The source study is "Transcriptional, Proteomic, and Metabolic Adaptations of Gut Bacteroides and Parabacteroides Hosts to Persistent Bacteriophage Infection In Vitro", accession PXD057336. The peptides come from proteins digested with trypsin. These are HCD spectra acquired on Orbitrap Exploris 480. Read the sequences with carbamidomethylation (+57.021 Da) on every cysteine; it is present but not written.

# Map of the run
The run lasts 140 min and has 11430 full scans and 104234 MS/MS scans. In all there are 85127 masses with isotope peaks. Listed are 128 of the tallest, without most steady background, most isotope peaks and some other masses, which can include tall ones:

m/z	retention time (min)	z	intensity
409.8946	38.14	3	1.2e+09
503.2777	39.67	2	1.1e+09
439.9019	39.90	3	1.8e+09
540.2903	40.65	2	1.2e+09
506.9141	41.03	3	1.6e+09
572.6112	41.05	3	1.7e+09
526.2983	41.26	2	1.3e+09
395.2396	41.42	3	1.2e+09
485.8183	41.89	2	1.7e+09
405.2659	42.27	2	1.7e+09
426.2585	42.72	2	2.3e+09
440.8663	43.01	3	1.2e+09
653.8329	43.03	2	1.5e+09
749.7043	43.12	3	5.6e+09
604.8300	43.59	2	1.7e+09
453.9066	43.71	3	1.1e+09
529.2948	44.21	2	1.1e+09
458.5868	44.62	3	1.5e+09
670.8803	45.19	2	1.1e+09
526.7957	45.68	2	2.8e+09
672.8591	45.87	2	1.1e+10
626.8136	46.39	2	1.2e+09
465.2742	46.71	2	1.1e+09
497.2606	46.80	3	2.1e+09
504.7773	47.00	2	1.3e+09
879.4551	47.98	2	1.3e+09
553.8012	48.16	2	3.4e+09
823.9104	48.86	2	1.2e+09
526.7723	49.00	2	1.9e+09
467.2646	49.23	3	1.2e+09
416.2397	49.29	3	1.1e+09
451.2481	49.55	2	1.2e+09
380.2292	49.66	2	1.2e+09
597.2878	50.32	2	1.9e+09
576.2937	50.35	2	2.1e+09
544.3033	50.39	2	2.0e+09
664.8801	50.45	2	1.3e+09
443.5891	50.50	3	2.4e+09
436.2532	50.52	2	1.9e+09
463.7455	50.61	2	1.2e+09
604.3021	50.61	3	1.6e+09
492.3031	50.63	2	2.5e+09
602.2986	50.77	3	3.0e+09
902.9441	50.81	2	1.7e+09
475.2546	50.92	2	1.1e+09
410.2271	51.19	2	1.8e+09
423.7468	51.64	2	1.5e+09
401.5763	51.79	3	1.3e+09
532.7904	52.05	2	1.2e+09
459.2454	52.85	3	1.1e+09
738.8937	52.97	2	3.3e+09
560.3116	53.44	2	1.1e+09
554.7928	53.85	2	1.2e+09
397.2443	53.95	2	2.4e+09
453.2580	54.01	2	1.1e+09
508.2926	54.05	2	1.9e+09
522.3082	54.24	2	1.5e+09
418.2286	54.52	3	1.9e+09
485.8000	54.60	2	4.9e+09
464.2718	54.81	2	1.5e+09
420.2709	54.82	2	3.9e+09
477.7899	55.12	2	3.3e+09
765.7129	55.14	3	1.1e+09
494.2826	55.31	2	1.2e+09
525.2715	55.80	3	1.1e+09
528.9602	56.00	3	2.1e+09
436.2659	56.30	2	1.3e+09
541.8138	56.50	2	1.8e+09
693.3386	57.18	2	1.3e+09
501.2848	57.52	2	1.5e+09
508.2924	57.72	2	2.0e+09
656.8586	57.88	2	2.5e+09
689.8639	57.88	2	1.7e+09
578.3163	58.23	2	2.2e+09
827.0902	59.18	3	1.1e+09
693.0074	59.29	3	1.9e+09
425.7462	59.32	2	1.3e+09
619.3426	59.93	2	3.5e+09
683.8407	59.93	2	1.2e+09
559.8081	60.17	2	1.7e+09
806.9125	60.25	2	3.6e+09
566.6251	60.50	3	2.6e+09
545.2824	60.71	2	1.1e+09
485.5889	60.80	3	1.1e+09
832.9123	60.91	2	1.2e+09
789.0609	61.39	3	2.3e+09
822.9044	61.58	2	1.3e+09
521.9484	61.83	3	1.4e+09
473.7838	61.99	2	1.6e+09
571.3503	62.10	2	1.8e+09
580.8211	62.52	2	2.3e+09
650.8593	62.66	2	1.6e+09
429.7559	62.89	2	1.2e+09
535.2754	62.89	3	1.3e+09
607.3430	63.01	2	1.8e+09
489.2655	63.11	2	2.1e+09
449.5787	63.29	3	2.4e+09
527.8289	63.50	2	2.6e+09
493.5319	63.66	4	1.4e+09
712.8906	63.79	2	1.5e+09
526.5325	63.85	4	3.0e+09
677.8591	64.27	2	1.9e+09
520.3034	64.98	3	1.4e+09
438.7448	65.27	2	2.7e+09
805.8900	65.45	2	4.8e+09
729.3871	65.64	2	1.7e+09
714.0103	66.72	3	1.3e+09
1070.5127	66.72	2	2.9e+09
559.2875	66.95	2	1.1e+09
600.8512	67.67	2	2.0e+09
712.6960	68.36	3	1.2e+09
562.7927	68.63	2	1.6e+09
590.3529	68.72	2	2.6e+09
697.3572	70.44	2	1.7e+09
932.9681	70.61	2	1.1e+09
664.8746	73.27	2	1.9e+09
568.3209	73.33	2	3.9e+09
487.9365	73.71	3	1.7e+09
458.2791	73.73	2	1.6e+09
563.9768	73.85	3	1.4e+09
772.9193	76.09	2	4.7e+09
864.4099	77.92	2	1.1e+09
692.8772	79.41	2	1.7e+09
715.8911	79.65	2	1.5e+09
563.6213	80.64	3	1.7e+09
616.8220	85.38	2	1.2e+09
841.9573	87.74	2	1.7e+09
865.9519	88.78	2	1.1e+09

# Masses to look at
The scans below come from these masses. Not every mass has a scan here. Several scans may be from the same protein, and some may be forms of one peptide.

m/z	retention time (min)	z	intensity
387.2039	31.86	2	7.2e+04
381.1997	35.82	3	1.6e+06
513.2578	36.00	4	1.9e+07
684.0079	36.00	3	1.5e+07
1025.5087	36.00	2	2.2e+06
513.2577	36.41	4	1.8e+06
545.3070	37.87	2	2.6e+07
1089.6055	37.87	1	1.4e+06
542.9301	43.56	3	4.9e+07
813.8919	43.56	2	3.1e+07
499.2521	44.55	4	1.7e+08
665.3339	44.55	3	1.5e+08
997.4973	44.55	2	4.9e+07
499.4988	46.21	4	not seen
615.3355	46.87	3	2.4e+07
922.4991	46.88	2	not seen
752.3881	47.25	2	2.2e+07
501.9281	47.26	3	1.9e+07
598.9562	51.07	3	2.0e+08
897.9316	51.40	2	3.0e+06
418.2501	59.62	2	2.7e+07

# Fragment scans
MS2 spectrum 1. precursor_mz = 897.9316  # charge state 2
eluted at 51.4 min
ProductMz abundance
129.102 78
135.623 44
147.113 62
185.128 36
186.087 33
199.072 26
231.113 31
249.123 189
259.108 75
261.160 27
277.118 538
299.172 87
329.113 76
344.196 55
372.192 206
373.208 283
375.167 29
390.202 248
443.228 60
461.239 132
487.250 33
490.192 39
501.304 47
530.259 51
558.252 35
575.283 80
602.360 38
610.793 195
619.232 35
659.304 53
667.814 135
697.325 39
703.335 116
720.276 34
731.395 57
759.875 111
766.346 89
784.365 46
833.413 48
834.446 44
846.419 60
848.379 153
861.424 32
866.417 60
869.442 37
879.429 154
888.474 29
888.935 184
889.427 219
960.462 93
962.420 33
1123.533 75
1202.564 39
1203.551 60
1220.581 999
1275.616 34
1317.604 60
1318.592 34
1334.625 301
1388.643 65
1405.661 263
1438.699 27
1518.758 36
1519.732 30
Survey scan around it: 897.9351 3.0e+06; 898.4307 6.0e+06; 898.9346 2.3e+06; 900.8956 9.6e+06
Match: EFIANPYNDETKPEK
P(correct): 99%
Marked peaks: 129.10 y1-H2O | 147.11 y1 | 185.13 int. IA | 186.09 int. AN | 249.12 a2 | 259.11 b2-H2O | 261.16 int. FI | 277.12 b2 | 299.17 int. IAN | 372.19 b3-H2O | 373.21 y3 | 375.17 int. NPY | 390.20 b3 | 443.23 b4-H2O | 461.24 b4 | 490.19 int. PYND | 501.30 y4 | 558.25 b5-NH3 | 575.28 b5 | 610.79 y10++ | 619.23 int. PYNDE | 659.30 y11-NH3++ | 667.81 y11++ | 703.34 y12++ | 731.40 y6 | 759.88 y13++ | 833.41 y14++ | 846.42 y7 | 888.94 precursor-H2O++ | 889.43 precursor-NH3++ | 960.46 y8 | 1123.53 y9 | 1202.56 y10-H2O | 1203.55 y10-NH3 | 1220.58 y10 | 1317.60 y11-NH3 | 1334.63 y11 | 1388.64 y12-NH3 | 1405.66 y12 | 1518.76 y13

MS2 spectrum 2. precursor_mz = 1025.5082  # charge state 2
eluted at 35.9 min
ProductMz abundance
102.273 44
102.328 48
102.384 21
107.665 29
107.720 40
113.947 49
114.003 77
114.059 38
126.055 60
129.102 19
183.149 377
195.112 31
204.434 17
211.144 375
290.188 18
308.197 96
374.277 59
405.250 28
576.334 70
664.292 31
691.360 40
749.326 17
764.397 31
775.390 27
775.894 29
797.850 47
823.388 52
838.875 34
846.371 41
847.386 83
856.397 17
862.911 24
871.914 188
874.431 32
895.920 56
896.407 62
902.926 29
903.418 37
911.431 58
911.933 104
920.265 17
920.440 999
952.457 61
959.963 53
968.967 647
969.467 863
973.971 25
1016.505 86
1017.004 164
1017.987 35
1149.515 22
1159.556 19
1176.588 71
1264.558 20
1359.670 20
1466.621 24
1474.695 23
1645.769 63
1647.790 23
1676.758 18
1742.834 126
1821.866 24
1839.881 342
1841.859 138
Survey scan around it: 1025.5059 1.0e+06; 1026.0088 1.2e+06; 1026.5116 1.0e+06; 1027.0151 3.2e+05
Match: LPPPPEQDQKNDDSDKVK
P(correct): 99%
Marked peaks: 129.10 y1-H2O | 183.15 a2 | 195.11 int. PP | 211.14 b2 | 290.19 b3-H2O | 308.20 b3 | 374.28 y3 | 405.25 b4 | 576.33 y5 | 664.29 int. PPPEQD | 691.36 y6 | 823.39 y14++ | 838.88 b15++ | 862.91 y15-H2O++ | 871.91 y15++ | 874.43 b8 | 902.93 b16++ | 903.42 y8-NH3 | 911.43 y16-H2O++ | 911.93 y16-NH3++ | 920.44 y8 | 952.46 b17++ | 959.96 y17-H2O++ | 968.97 y17++ | 969.47 y17++ M+1 | 1016.51 precursor-H2O++ | 1017.00 precursor-NH3++ | 1159.56 y10-NH3 | 1176.59 y10 | 1359.67 b12 | 1474.70 b13 | 1645.77 y14 | 1676.76 b15 | 1742.83 y15 | 1821.87 y16-H2O | 1839.88 y16

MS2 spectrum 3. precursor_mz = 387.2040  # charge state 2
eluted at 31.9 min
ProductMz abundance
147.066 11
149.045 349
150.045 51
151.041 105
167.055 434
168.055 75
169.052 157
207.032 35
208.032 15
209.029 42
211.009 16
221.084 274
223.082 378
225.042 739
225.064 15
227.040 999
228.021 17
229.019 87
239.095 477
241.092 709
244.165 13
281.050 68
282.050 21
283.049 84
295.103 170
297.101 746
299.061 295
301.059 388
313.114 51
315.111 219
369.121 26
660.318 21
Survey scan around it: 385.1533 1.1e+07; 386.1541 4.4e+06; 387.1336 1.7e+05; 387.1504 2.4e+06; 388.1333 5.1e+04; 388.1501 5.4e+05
Match: ISEAEPK
P(correct): 90%
Marked peaks: 244.17 y2 | 660.32 y6

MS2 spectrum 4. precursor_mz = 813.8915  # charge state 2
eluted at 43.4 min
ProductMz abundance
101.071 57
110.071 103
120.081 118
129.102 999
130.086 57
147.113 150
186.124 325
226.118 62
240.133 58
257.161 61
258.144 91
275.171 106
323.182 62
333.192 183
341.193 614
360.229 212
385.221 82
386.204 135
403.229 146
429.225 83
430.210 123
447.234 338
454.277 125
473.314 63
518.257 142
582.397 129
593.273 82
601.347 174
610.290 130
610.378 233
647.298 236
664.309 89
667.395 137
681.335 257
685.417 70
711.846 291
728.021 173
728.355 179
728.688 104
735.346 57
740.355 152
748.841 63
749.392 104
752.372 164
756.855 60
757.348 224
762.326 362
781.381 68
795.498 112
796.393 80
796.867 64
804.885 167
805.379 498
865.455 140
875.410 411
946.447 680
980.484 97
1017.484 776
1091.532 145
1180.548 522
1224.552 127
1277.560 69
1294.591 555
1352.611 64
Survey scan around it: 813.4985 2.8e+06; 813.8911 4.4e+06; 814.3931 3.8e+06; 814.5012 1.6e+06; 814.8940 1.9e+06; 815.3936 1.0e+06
Match: FGKNYAALDEDQQK
P(correct): 99%
Marked peaks: 101.07 imm(Q) | 120.08 imm(F) | 129.10 y1-H2O | 130.09 y1-NH3 | 147.11 y1 | 186.12 int. GK | 257.16 y2-H2O | 258.14 y2-NH3 | 275.17 y2 | 333.19 b3 | 385.22 y3-H2O | 386.20 y3-NH3 | 403.23 y3 | 429.23 b4-H2O | 430.21 b4-NH3 | 447.23 b4 | 518.26 y4 | 593.27 b5-NH3 | 647.30 y5 | 664.31 b6-NH3 | 681.34 b6 | 711.85 y12++ | 735.35 b7-NH3 | 740.36 y13++ | 752.37 b7 | 762.33 y6 | 804.89 precursor-H2O++ | 805.38 precursor-NH3++ | 865.46 b8 | 875.41 y7 | 946.45 y8 | 980.48 b9 | 1017.48 y9 | 1180.55 y10 | 1224.55 b11 | 1277.56 y11-NH3 | 1294.59 y11 | 1352.61 b12

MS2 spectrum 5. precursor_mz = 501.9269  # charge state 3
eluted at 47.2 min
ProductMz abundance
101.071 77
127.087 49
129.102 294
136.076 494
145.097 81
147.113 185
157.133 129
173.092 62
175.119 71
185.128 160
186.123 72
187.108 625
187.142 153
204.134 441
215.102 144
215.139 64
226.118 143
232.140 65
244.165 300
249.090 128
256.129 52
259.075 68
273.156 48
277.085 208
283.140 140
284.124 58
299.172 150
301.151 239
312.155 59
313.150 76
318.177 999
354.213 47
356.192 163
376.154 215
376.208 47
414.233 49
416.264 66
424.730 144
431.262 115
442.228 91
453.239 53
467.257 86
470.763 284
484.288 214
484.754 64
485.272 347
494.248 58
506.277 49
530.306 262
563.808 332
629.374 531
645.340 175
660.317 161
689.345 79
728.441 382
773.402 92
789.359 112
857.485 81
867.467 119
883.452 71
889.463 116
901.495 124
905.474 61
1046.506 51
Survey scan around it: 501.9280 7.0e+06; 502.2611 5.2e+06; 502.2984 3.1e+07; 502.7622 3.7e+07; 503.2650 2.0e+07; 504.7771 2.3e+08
Match: DVYPQKISEAEPK
P(correct): 99%
Marked peaks: 101.07 imm(Q) | 129.10 y1-H2O | 136.08 imm(Y) | 147.11 y1 | 187.11 y3++ | 215.10 b2 | 244.17 y2 | 354.21 int. PQK | 376.21 y10+++ | 506.28 y9-H2O++ | 563.81 y10++ | 645.34 y11++ | 660.32 y6 | 773.40 y7 | 901.50 y8
Another precursor seems to contribute: M[Oxidation]EVVNALGR, charge 2, m/z 502.76; its peaks: 175.12 y1 | 232.14 y2 | 277.09 b2 | 376.15 b3 | 416.26 y4 | 530.31 y5 | 629.37 y6 | 728.44 y7 | 857.49 y8

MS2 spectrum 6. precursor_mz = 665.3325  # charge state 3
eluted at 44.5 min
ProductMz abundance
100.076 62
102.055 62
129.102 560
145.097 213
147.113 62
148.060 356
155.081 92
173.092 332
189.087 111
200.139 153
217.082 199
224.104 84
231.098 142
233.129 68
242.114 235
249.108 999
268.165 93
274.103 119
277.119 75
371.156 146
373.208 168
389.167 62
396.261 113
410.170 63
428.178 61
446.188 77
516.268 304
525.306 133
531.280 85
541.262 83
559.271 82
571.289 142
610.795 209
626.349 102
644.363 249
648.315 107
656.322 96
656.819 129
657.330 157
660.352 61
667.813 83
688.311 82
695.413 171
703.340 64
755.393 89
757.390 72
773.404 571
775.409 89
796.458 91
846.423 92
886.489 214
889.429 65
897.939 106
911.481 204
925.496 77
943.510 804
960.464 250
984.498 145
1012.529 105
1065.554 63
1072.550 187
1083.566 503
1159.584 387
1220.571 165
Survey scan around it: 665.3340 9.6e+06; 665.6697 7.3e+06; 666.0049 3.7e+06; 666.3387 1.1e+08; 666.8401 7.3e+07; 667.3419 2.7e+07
Relative to scan 1, this peptide measures about 199.13 Da heavier. Recurring here: scan 1's y1, y3, y7, y8, y10, y10++, y11++ and y12++.
Match: AKEFIANPYNDETKPEK
P(correct): 90%
Marked peaks: 102.06 imm(E) | 129.10 y1-H2O | 147.11 y1 | 200.14 b2 | 373.21 y3 | 610.80 y10++ | 667.81 y11++ | 688.31 b12-NH3++ | 703.34 y12++ | 757.39 b7-NH3 | 846.42 y7 | 889.43 y15-NH3++ | 897.94 y15++ | 960.46 y8 | 1220.57 y10

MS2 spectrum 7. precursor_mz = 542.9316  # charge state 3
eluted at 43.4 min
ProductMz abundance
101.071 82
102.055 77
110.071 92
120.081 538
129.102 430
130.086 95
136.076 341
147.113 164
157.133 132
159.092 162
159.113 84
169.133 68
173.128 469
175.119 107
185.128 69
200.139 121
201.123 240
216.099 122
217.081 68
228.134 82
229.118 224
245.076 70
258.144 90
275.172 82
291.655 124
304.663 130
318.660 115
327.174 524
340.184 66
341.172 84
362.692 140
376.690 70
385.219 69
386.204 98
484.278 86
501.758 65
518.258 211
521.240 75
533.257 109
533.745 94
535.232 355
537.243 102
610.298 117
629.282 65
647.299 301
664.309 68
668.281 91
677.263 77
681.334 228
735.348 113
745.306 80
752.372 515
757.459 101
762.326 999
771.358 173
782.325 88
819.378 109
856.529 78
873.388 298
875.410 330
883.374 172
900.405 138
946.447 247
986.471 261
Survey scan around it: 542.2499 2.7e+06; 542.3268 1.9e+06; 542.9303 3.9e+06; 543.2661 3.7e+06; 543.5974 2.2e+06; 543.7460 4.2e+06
The same neutral mass as scan 4, in a different charge state and at about the same time. Recurring here: that scan's b7, y1, y2, y4, y5, y6, y7 and y8.
Match: FGKNYAALDEDQQK
P(correct): 99%
Marked peaks: 101.07 imm(Q) | 102.06 imm(E) | 120.08 imm(F) | 129.10 y1-H2O | 130.09 y1-NH3 | 136.08 imm(Y) | 147.11 y1 | 157.13 int. AL-CO | 185.13 int. AL | 217.08 int. DE-CO | 229.12 int. LD | 245.08 int. DE | 258.14 y2-NH3 | 275.17 y2 | 341.17 b6++ | 376.69 b7++ | 385.22 y3-H2O | 386.20 y3-NH3 | 518.26 y4 | 610.30 b5 | 629.28 y5-H2O | 647.30 y5 | 664.31 b6-NH3 | 681.33 b6 | 735.35 b7-NH3 | 745.31 y6-NH3 | 752.37 b7 | 762.33 y6 | 875.41 y7 | 946.45 y8
Another precursor seems to contribute: SITNMGGTM[Oxidation]R, charge 2, m/z 542.25; its peaks: 175.12 y1 | 201.12 b2 | 537.24 y5 | 668.28 y6 | 782.33 y7 | 883.37 y8

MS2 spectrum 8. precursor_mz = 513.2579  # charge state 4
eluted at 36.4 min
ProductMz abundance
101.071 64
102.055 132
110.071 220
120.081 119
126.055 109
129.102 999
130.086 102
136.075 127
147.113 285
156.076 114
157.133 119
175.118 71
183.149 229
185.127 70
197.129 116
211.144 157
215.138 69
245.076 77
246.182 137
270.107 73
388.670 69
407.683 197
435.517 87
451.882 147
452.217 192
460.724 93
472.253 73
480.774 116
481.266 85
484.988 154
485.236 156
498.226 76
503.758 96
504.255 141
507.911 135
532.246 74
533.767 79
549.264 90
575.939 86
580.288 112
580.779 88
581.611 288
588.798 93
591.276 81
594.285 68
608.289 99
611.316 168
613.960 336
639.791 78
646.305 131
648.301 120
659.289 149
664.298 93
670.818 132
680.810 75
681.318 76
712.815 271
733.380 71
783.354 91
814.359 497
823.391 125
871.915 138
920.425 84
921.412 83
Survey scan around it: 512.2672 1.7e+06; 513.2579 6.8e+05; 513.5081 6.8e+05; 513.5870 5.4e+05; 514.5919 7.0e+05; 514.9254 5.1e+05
The same neutral mass as scan 2, in a different charge state and at about the same time. Recurring here: scan 2's b2, y8, y14++ and y15++.
Match: LPPPPEQDQKNDDSDKVK
P(correct): 90%
Marked peaks: 101.07 imm(Q) | 102.06 imm(E) | 129.10 y1-H2O | 130.09 y1-NH3 | 147.11 y1 | 183.15 a2 | 211.14 b2 | 246.18 y2 | 452.22 int. PPEQ | 460.72 y8++ | 484.99 y17++++ | 485.24 y17++++ M+1 | 549.26 y14+++ | 580.29 y10-NH3++ | 581.61 y15+++ | 588.80 y10++ | 613.96 y16+++ | 646.31 y11++ | 664.30 int. PPPEQD | 823.39 y14++ | 871.92 y15++ | 920.43 y8

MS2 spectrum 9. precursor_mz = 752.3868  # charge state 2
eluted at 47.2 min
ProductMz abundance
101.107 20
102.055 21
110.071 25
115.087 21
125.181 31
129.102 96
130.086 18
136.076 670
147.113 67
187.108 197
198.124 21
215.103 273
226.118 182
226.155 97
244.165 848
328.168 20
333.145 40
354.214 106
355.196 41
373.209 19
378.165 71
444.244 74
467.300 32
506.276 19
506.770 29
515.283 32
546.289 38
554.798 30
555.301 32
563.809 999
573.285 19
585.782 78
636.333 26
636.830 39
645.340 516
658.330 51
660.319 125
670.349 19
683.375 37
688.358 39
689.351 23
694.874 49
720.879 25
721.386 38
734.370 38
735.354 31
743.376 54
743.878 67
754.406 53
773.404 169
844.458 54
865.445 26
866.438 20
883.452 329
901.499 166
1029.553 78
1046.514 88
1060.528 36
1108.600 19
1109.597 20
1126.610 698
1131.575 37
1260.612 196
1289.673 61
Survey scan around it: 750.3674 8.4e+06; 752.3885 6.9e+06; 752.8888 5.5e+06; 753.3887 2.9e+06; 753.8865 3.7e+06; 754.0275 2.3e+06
The same neutral mass as scan 5, in a different charge state and at about the same time. Recurring here: that scan's b2, y1, y2, y6, y7, y8, y10++ and y11++.
Match: DVYPQKISEAEPK
P(correct): 99%
Marked peaks: 101.11 imm(K) | 102.06 imm(E) | 129.10 y1-H2O | 130.09 y1-NH3 | 136.08 imm(Y) | 147.11 y1 | 187.11 a2 | 198.12 int. PQ-CO | 215.10 b2 | 226.12 int. PQ | 226.16 y2-H2O | 244.17 y2 | 354.21 int. PQK | 355.20 y3-H2O | 373.21 y3 | 378.17 b3 | 444.24 y4 | 467.30 int. PQKI | 506.28 y9-H2O++ | 506.77 y9-NH3++ | 515.28 y9++ | 554.80 y10-H2O++ | 555.30 y10-NH3++ | 563.81 y10++ | 573.29 y5 | 636.33 y11-H2O++ | 636.83 y11-NH3++ | 645.34 y11++ | 660.32 y6 | 683.38 int. PQKISE | 694.87 y12++ | 743.38 precursor-H2O++ | 743.88 precursor-NH3++ | 773.40 y7 | 844.46 b7 | 901.50 y8 | 1029.55 y9 | 1060.53 b9 | 1108.60 y10-H2O | 1109.60 y10-H2O M+1 | 1126.61 y10 | 1131.58 b10 | 1260.61 b11 | 1289.67 y11

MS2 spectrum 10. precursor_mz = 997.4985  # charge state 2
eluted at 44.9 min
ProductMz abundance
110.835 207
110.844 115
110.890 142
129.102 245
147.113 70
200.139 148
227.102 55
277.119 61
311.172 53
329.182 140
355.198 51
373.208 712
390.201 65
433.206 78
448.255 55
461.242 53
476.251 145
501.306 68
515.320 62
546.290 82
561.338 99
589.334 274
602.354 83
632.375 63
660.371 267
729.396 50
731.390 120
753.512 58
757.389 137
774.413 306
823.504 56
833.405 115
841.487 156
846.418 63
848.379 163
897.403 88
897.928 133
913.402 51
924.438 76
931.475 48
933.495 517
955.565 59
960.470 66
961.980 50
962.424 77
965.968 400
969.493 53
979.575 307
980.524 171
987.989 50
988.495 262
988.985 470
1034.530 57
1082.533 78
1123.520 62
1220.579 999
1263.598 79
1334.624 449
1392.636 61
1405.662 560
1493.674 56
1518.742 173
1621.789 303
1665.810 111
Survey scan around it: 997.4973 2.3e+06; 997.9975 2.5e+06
The same neutral mass as scan 6, in a different charge state and at about the same time. Recurring here: that scan's b2, y1, y3, y7, y8, y10 and y15++.
Match: AKEFIANPYNDETKPEK
P(correct): 99%
Marked peaks: 129.10 y1-H2O | 147.11 y1 | 200.14 b2 | 227.10 int. PE | 277.12 int. EF | 311.17 b3-H2O | 329.18 b3 | 355.20 y3-H2O | 373.21 y3 | 390.20 int. EFI | 448.26 a4 | 461.24 int. EFIA | 476.25 b4 | 501.31 y4 | 561.34 a5 | 589.33 b5 | 602.35 y5 | 632.38 a6 | 660.37 b6 | 731.39 y6 | 757.39 b7-NH3 | 774.41 b7 | 833.41 y14++ | 846.42 y7 | 897.93 y15++ | 924.44 b16++ | 960.47 y8 | 961.98 y16++ | 988.50 precursor-H2O++ | 988.99 precursor-NH3++ | 1034.53 b9 | 1123.52 y9 | 1220.58 y10 | 1263.60 b11 | 1334.62 y11 | 1392.64 b12 | 1405.66 y12 | 1493.67 b13 | 1518.74 y13 | 1621.79 b14 | 1665.81 y14

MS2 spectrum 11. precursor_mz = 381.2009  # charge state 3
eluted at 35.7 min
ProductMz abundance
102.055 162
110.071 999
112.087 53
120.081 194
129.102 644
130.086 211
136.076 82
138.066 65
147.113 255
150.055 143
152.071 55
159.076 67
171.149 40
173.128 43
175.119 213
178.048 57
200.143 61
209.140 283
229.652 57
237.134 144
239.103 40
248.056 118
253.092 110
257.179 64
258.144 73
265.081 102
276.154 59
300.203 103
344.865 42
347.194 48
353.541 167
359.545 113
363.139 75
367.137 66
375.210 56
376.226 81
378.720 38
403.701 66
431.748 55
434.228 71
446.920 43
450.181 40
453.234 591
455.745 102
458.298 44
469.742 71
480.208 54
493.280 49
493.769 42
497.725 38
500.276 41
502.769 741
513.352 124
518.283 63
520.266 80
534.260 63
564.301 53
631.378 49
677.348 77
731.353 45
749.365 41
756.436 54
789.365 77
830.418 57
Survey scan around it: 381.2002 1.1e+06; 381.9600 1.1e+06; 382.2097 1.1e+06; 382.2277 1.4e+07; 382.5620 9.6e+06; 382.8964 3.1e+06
Match: HVVSLRCDR
P(correct): 85%
Marked peaks: 110.07 imm(H) | 112.09 imm(R-NH3) | 175.12 y1 | 209.14 a2 | 237.13 b2 | 403.70 y6++ | 450.18 y3 | 453.23 y7++ | 502.77 y8++ | 789.37 y6-NH3

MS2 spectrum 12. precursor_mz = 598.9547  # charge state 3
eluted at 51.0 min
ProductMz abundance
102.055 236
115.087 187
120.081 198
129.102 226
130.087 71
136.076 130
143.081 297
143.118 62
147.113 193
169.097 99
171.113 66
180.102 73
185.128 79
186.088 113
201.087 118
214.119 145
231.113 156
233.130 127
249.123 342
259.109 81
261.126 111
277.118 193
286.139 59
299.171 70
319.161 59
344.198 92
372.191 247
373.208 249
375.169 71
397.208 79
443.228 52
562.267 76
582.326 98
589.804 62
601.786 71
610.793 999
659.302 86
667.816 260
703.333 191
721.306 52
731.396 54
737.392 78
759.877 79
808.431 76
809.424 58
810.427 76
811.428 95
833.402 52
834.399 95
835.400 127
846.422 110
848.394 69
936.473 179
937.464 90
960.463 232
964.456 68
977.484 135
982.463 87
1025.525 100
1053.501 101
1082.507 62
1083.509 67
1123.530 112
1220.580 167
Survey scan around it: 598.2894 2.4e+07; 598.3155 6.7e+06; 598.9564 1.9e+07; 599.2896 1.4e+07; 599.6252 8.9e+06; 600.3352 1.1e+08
The same neutral mass as scan 1, in a different charge state and at about the same time. Recurring here: scan 1's y8, y9, y10, y10++, y11++, y12++, y13++ and y14++.
Match: EFIANPYNDETKPEK
P(correct): 99%
Marked peaks: 102.06 a1 | 120.08 imm(F) | 129.10 y1-H2O | 130.09 y1-NH3 | 136.08 imm(Y) | 147.11 y1 | 185.13 int. IA | 186.09 int. AN | 233.13 int. PY-CO | 249.12 a2 | 259.11 b2-H2O | 261.13 int. PY | 277.12 b2 | 299.17 int. IAN | 372.19 b3-H2O | 373.21 y3 | 375.17 int. NPY | 443.23 b4-H2O | 562.27 y9++ | 601.79 y10-H2O++ | 610.79 y10++ | 659.30 y11-NH3++ | 667.82 y11++ | 703.33 y12++ | 731.40 y6 | 759.88 y13++ | 833.40 y14++ | 835.40 b7 | 846.42 y7 | 960.46 y8 | 1123.53 y9 | 1220.58 y10

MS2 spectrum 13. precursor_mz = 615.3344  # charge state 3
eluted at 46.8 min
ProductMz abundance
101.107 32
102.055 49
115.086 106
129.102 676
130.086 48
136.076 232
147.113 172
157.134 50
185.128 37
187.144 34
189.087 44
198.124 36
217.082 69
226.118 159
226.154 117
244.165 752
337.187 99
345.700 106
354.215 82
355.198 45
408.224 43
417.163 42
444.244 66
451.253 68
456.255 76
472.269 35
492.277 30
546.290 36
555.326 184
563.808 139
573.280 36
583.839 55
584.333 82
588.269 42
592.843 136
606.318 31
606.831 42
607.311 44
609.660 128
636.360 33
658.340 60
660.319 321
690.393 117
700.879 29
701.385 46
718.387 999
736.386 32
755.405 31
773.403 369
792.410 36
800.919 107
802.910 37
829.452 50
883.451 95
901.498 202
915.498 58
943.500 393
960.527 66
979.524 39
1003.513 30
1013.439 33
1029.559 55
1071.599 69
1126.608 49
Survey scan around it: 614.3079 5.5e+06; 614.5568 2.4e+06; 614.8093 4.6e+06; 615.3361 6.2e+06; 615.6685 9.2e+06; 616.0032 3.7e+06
Compared with scan 9, this peptide measures about 340.22 Da heavier. Shared peaks include that scan's y2, y4, y6, y7, y8, y9, y10 and y10++. Moved by the same mass: that scan's b2 to 555.33 (b5 here), b3 to 718.39 (b6 here).
Match: AIRDVYPQKISEAEPK
P(correct): 99%
Marked peaks: 101.11 imm(K) | 102.06 imm(E) | 129.10 y1-H2O | 130.09 y1-NH3 | 136.08 imm(Y) | 147.11 y1 | 157.13 a2 | 185.13 b2 | 189.09 int. SE-CO | 198.12 int. PQ-CO | 217.08 int. SE | 226.12 int. PQ | 226.15 y2-H2O | 244.17 y2 | 354.22 int. PQK | 355.20 y3-H2O | 408.22 b7++ | 417.16 int. SEAE | 444.24 y4 | 451.25 y8++ | 456.26 b4 | 555.33 b5 | 563.81 y10++ | 583.84 b10-H2O++ | 584.33 b10-NH3++ | 592.84 b10++ | 609.66 precursor-NH3+++ | 636.36 b11++ | 660.32 y6 | 690.39 a6 | 700.88 b12++ | 701.39 b12++ M+1 | 718.39 b6 | 773.40 y7 | 792.41 b14-NH3++ | 800.92 b14++ | 901.50 y8 | 915.50 a8 | 943.50 b8 | 1029.56 y9 | 1071.60 b9 | 1126.61 y10

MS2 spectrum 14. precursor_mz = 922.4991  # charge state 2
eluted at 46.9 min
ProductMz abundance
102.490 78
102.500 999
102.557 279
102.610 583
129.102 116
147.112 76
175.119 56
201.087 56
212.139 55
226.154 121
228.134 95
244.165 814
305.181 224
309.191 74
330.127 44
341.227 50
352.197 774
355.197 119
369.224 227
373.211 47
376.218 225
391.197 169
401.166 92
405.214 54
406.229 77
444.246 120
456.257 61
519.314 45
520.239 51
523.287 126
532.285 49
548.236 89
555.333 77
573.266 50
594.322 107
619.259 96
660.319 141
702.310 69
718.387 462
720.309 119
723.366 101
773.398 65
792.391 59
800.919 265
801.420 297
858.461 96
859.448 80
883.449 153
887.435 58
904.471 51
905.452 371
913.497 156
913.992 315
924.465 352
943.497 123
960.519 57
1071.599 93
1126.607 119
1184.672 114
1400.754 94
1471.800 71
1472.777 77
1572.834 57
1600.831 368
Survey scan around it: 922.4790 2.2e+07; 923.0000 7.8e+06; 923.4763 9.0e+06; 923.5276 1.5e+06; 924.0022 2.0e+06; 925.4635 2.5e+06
The same neutral mass as scan 13, at another charge and at about the same time. Recurring here: scan 13's b9, b14++, y1, y2, y4, y6, y7 and y10.
Match: AIRDVYPQKISEAEPK
P(correct): 99%
Marked peaks: 129.10 y1-H2O | 147.11 y1 | 226.15 y2-H2O | 244.17 y2 | 330.13 int. EAE | 341.23 b3 | 355.20 y3-H2O | 373.21 y3 | 444.25 y4 | 456.26 b4 | 555.33 b5 | 660.32 y6 | 718.39 b6 | 773.40 y7 | 800.92 b14++ | 801.42 b14++ M+1 | 913.50 precursor-H2O++ | 913.99 precursor-NH3++ | 943.50 b8 | 1071.60 b9 | 1126.61 y10 | 1184.67 b10 | 1400.75 b12 | 1471.80 b13 | 1572.83 a14 | 1600.83 b14

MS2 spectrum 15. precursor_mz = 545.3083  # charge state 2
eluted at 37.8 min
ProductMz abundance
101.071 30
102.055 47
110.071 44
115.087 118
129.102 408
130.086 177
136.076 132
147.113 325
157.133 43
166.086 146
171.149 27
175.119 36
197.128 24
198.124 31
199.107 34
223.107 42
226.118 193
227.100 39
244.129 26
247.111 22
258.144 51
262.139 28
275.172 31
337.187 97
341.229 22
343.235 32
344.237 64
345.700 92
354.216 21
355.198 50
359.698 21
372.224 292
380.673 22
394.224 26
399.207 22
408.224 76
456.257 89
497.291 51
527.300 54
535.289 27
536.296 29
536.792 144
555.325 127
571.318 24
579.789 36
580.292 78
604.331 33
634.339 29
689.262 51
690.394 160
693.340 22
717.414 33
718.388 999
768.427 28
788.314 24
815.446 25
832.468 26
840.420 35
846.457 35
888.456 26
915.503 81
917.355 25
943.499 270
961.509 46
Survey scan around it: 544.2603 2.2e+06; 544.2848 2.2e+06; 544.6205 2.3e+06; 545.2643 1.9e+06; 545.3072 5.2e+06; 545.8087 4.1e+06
Relative to scan 13, this peptide measures about 754.38 Da lighter. The peaks in common include scan 13's b4, b5, b6, b7++, b8 and y1. Shifted by that mass: that scan's y9 to 275.17 (y2 here), y10 to 372.22 (y3 here).
Match: AIRDVYPQK
P(correct): 99%
Marked peaks: 101.07 imm(Q) | 129.10 y1-H2O | 130.09 y1-NH3 | 136.08 imm(Y) | 147.11 y1 | 157.13 a2 | 198.12 int. PQ-CO | 226.12 int. PQ | 258.14 y2-NH3 | 275.17 y2 | 341.23 b3 | 354.22 y3-H2O | 355.20 y3-NH3 | 359.70 b6++ | 372.22 y3 | 408.22 b7++ | 456.26 b4 | 535.29 y4 | 536.30 precursor-H2O++ | 536.79 precursor-NH3++ | 555.33 b5 | 690.39 a6 | 718.39 b6 | 815.45 b7 | 888.46 y7-NH3 | 915.50 a8 | 943.50 b8

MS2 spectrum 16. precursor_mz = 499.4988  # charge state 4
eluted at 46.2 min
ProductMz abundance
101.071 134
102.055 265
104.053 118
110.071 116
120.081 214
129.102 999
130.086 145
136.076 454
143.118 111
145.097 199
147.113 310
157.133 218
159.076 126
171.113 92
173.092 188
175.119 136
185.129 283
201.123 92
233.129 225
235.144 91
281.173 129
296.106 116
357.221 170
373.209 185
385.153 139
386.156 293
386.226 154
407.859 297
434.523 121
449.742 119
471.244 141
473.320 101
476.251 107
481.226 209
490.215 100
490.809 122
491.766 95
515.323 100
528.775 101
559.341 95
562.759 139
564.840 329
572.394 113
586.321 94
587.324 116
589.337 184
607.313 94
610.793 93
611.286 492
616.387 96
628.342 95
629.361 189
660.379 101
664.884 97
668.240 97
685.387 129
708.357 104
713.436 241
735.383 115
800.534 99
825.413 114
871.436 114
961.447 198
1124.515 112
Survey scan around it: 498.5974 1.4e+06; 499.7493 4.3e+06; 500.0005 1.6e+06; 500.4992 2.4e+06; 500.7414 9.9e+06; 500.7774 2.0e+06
Compared with scan 10, this peptide measures about 0.98 Da heavier. Shared peaks include scan 10's b4, b5, b6, y1 and y3. Moved by the same mass: scan 10's y8 to 961.45, y9 to 1124.52.
Match: AKEFIANPYN[Deamidated]DETKPEK
P(correct): 95%
Marked peaks: 102.06 imm(E) | 120.08 imm(F) | 129.10 y1-H2O | 130.09 y1-NH3 | 136.08 imm(Y) | 147.11 y1 | 373.21 y3 | 407.86 y10+++ | 476.25 b4 | 481.23 y8++ | 562.76 y9++ | 589.34 b5 | 611.29 y10++ | 660.38 b6 | 961.45 y8 | 1124.52 y9

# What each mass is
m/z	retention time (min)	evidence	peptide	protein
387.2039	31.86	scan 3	ISEAEPK	Biopolymer transporter ExbD (A0A412YD84)
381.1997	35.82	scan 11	HVVSLRCDR	Biopolymer transporter ExbD (A0A412YD84)
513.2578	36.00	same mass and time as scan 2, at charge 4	LPPPPEQDQKNDDSDKVK	Biopolymer transporter ExbD (A0A412YD84)
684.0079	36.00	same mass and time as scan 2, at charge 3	LPPPPEQDQKNDDSDKVK	Biopolymer transporter ExbD (A0A412YD84)
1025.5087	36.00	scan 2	LPPPPEQDQKNDDSDKVK	Biopolymer transporter ExbD (A0A412YD84)
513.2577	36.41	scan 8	LPPPPEQDQKNDDSDKVK	Biopolymer transporter ExbD (A0A412YD84)
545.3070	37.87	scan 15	AIRDVYPQK	Biopolymer transporter ExbD (A0A412YD84)
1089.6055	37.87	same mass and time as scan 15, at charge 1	AIRDVYPQK	Biopolymer transporter ExbD (A0A412YD84)
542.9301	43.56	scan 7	FGKNYAALDEDQQK	Biopolymer transporter ExbD (A0A412YD84)
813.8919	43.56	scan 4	FGKNYAALDEDQQK	Biopolymer transporter ExbD (A0A412YD84)
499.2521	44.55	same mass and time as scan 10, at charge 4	AKEFIANPYNDETKPEK	Biopolymer transporter ExbD (A0A412YD84)
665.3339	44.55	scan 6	AKEFIANPYNDETKPEK	Biopolymer transporter ExbD (A0A412YD84)
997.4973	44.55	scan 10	AKEFIANPYNDETKPEK	Biopolymer transporter ExbD (A0A412YD84)
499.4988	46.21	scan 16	AKEFIANPYN[Deamidated]DETKPEK	Biopolymer transporter ExbD (A0A412YD84)
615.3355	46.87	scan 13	AIRDVYPQKISEAEPK	Biopolymer transporter ExbD (A0A412YD84)
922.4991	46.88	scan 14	AIRDVYPQKISEAEPK	Biopolymer transporter ExbD (A0A412YD84)
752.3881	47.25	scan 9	DVYPQKISEAEPK	Biopolymer transporter ExbD (A0A412YD84)
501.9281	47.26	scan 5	DVYPQKISEAEPK	Biopolymer transporter ExbD (A0A412YD84)
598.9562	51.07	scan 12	EFIANPYNDETKPEK	Biopolymer transporter ExbD (A0A412YD84)
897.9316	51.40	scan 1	EFIANPYNDETKPEK	Biopolymer transporter ExbD (A0A412YD84)
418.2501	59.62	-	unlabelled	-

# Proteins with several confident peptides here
- Scans 1, 2, 3, 4, 5, 6, 7, 8, 9, 10, 11, 12, 13, 14, 15 and 16: 9 peptides of Biopolymer transporter ExbD (DWW10_07500, A0A412YD84, Bacteroides intestinalis). These scans cover residues 43-60, 91-107, 124-132 and 162-191 of its 197 residues.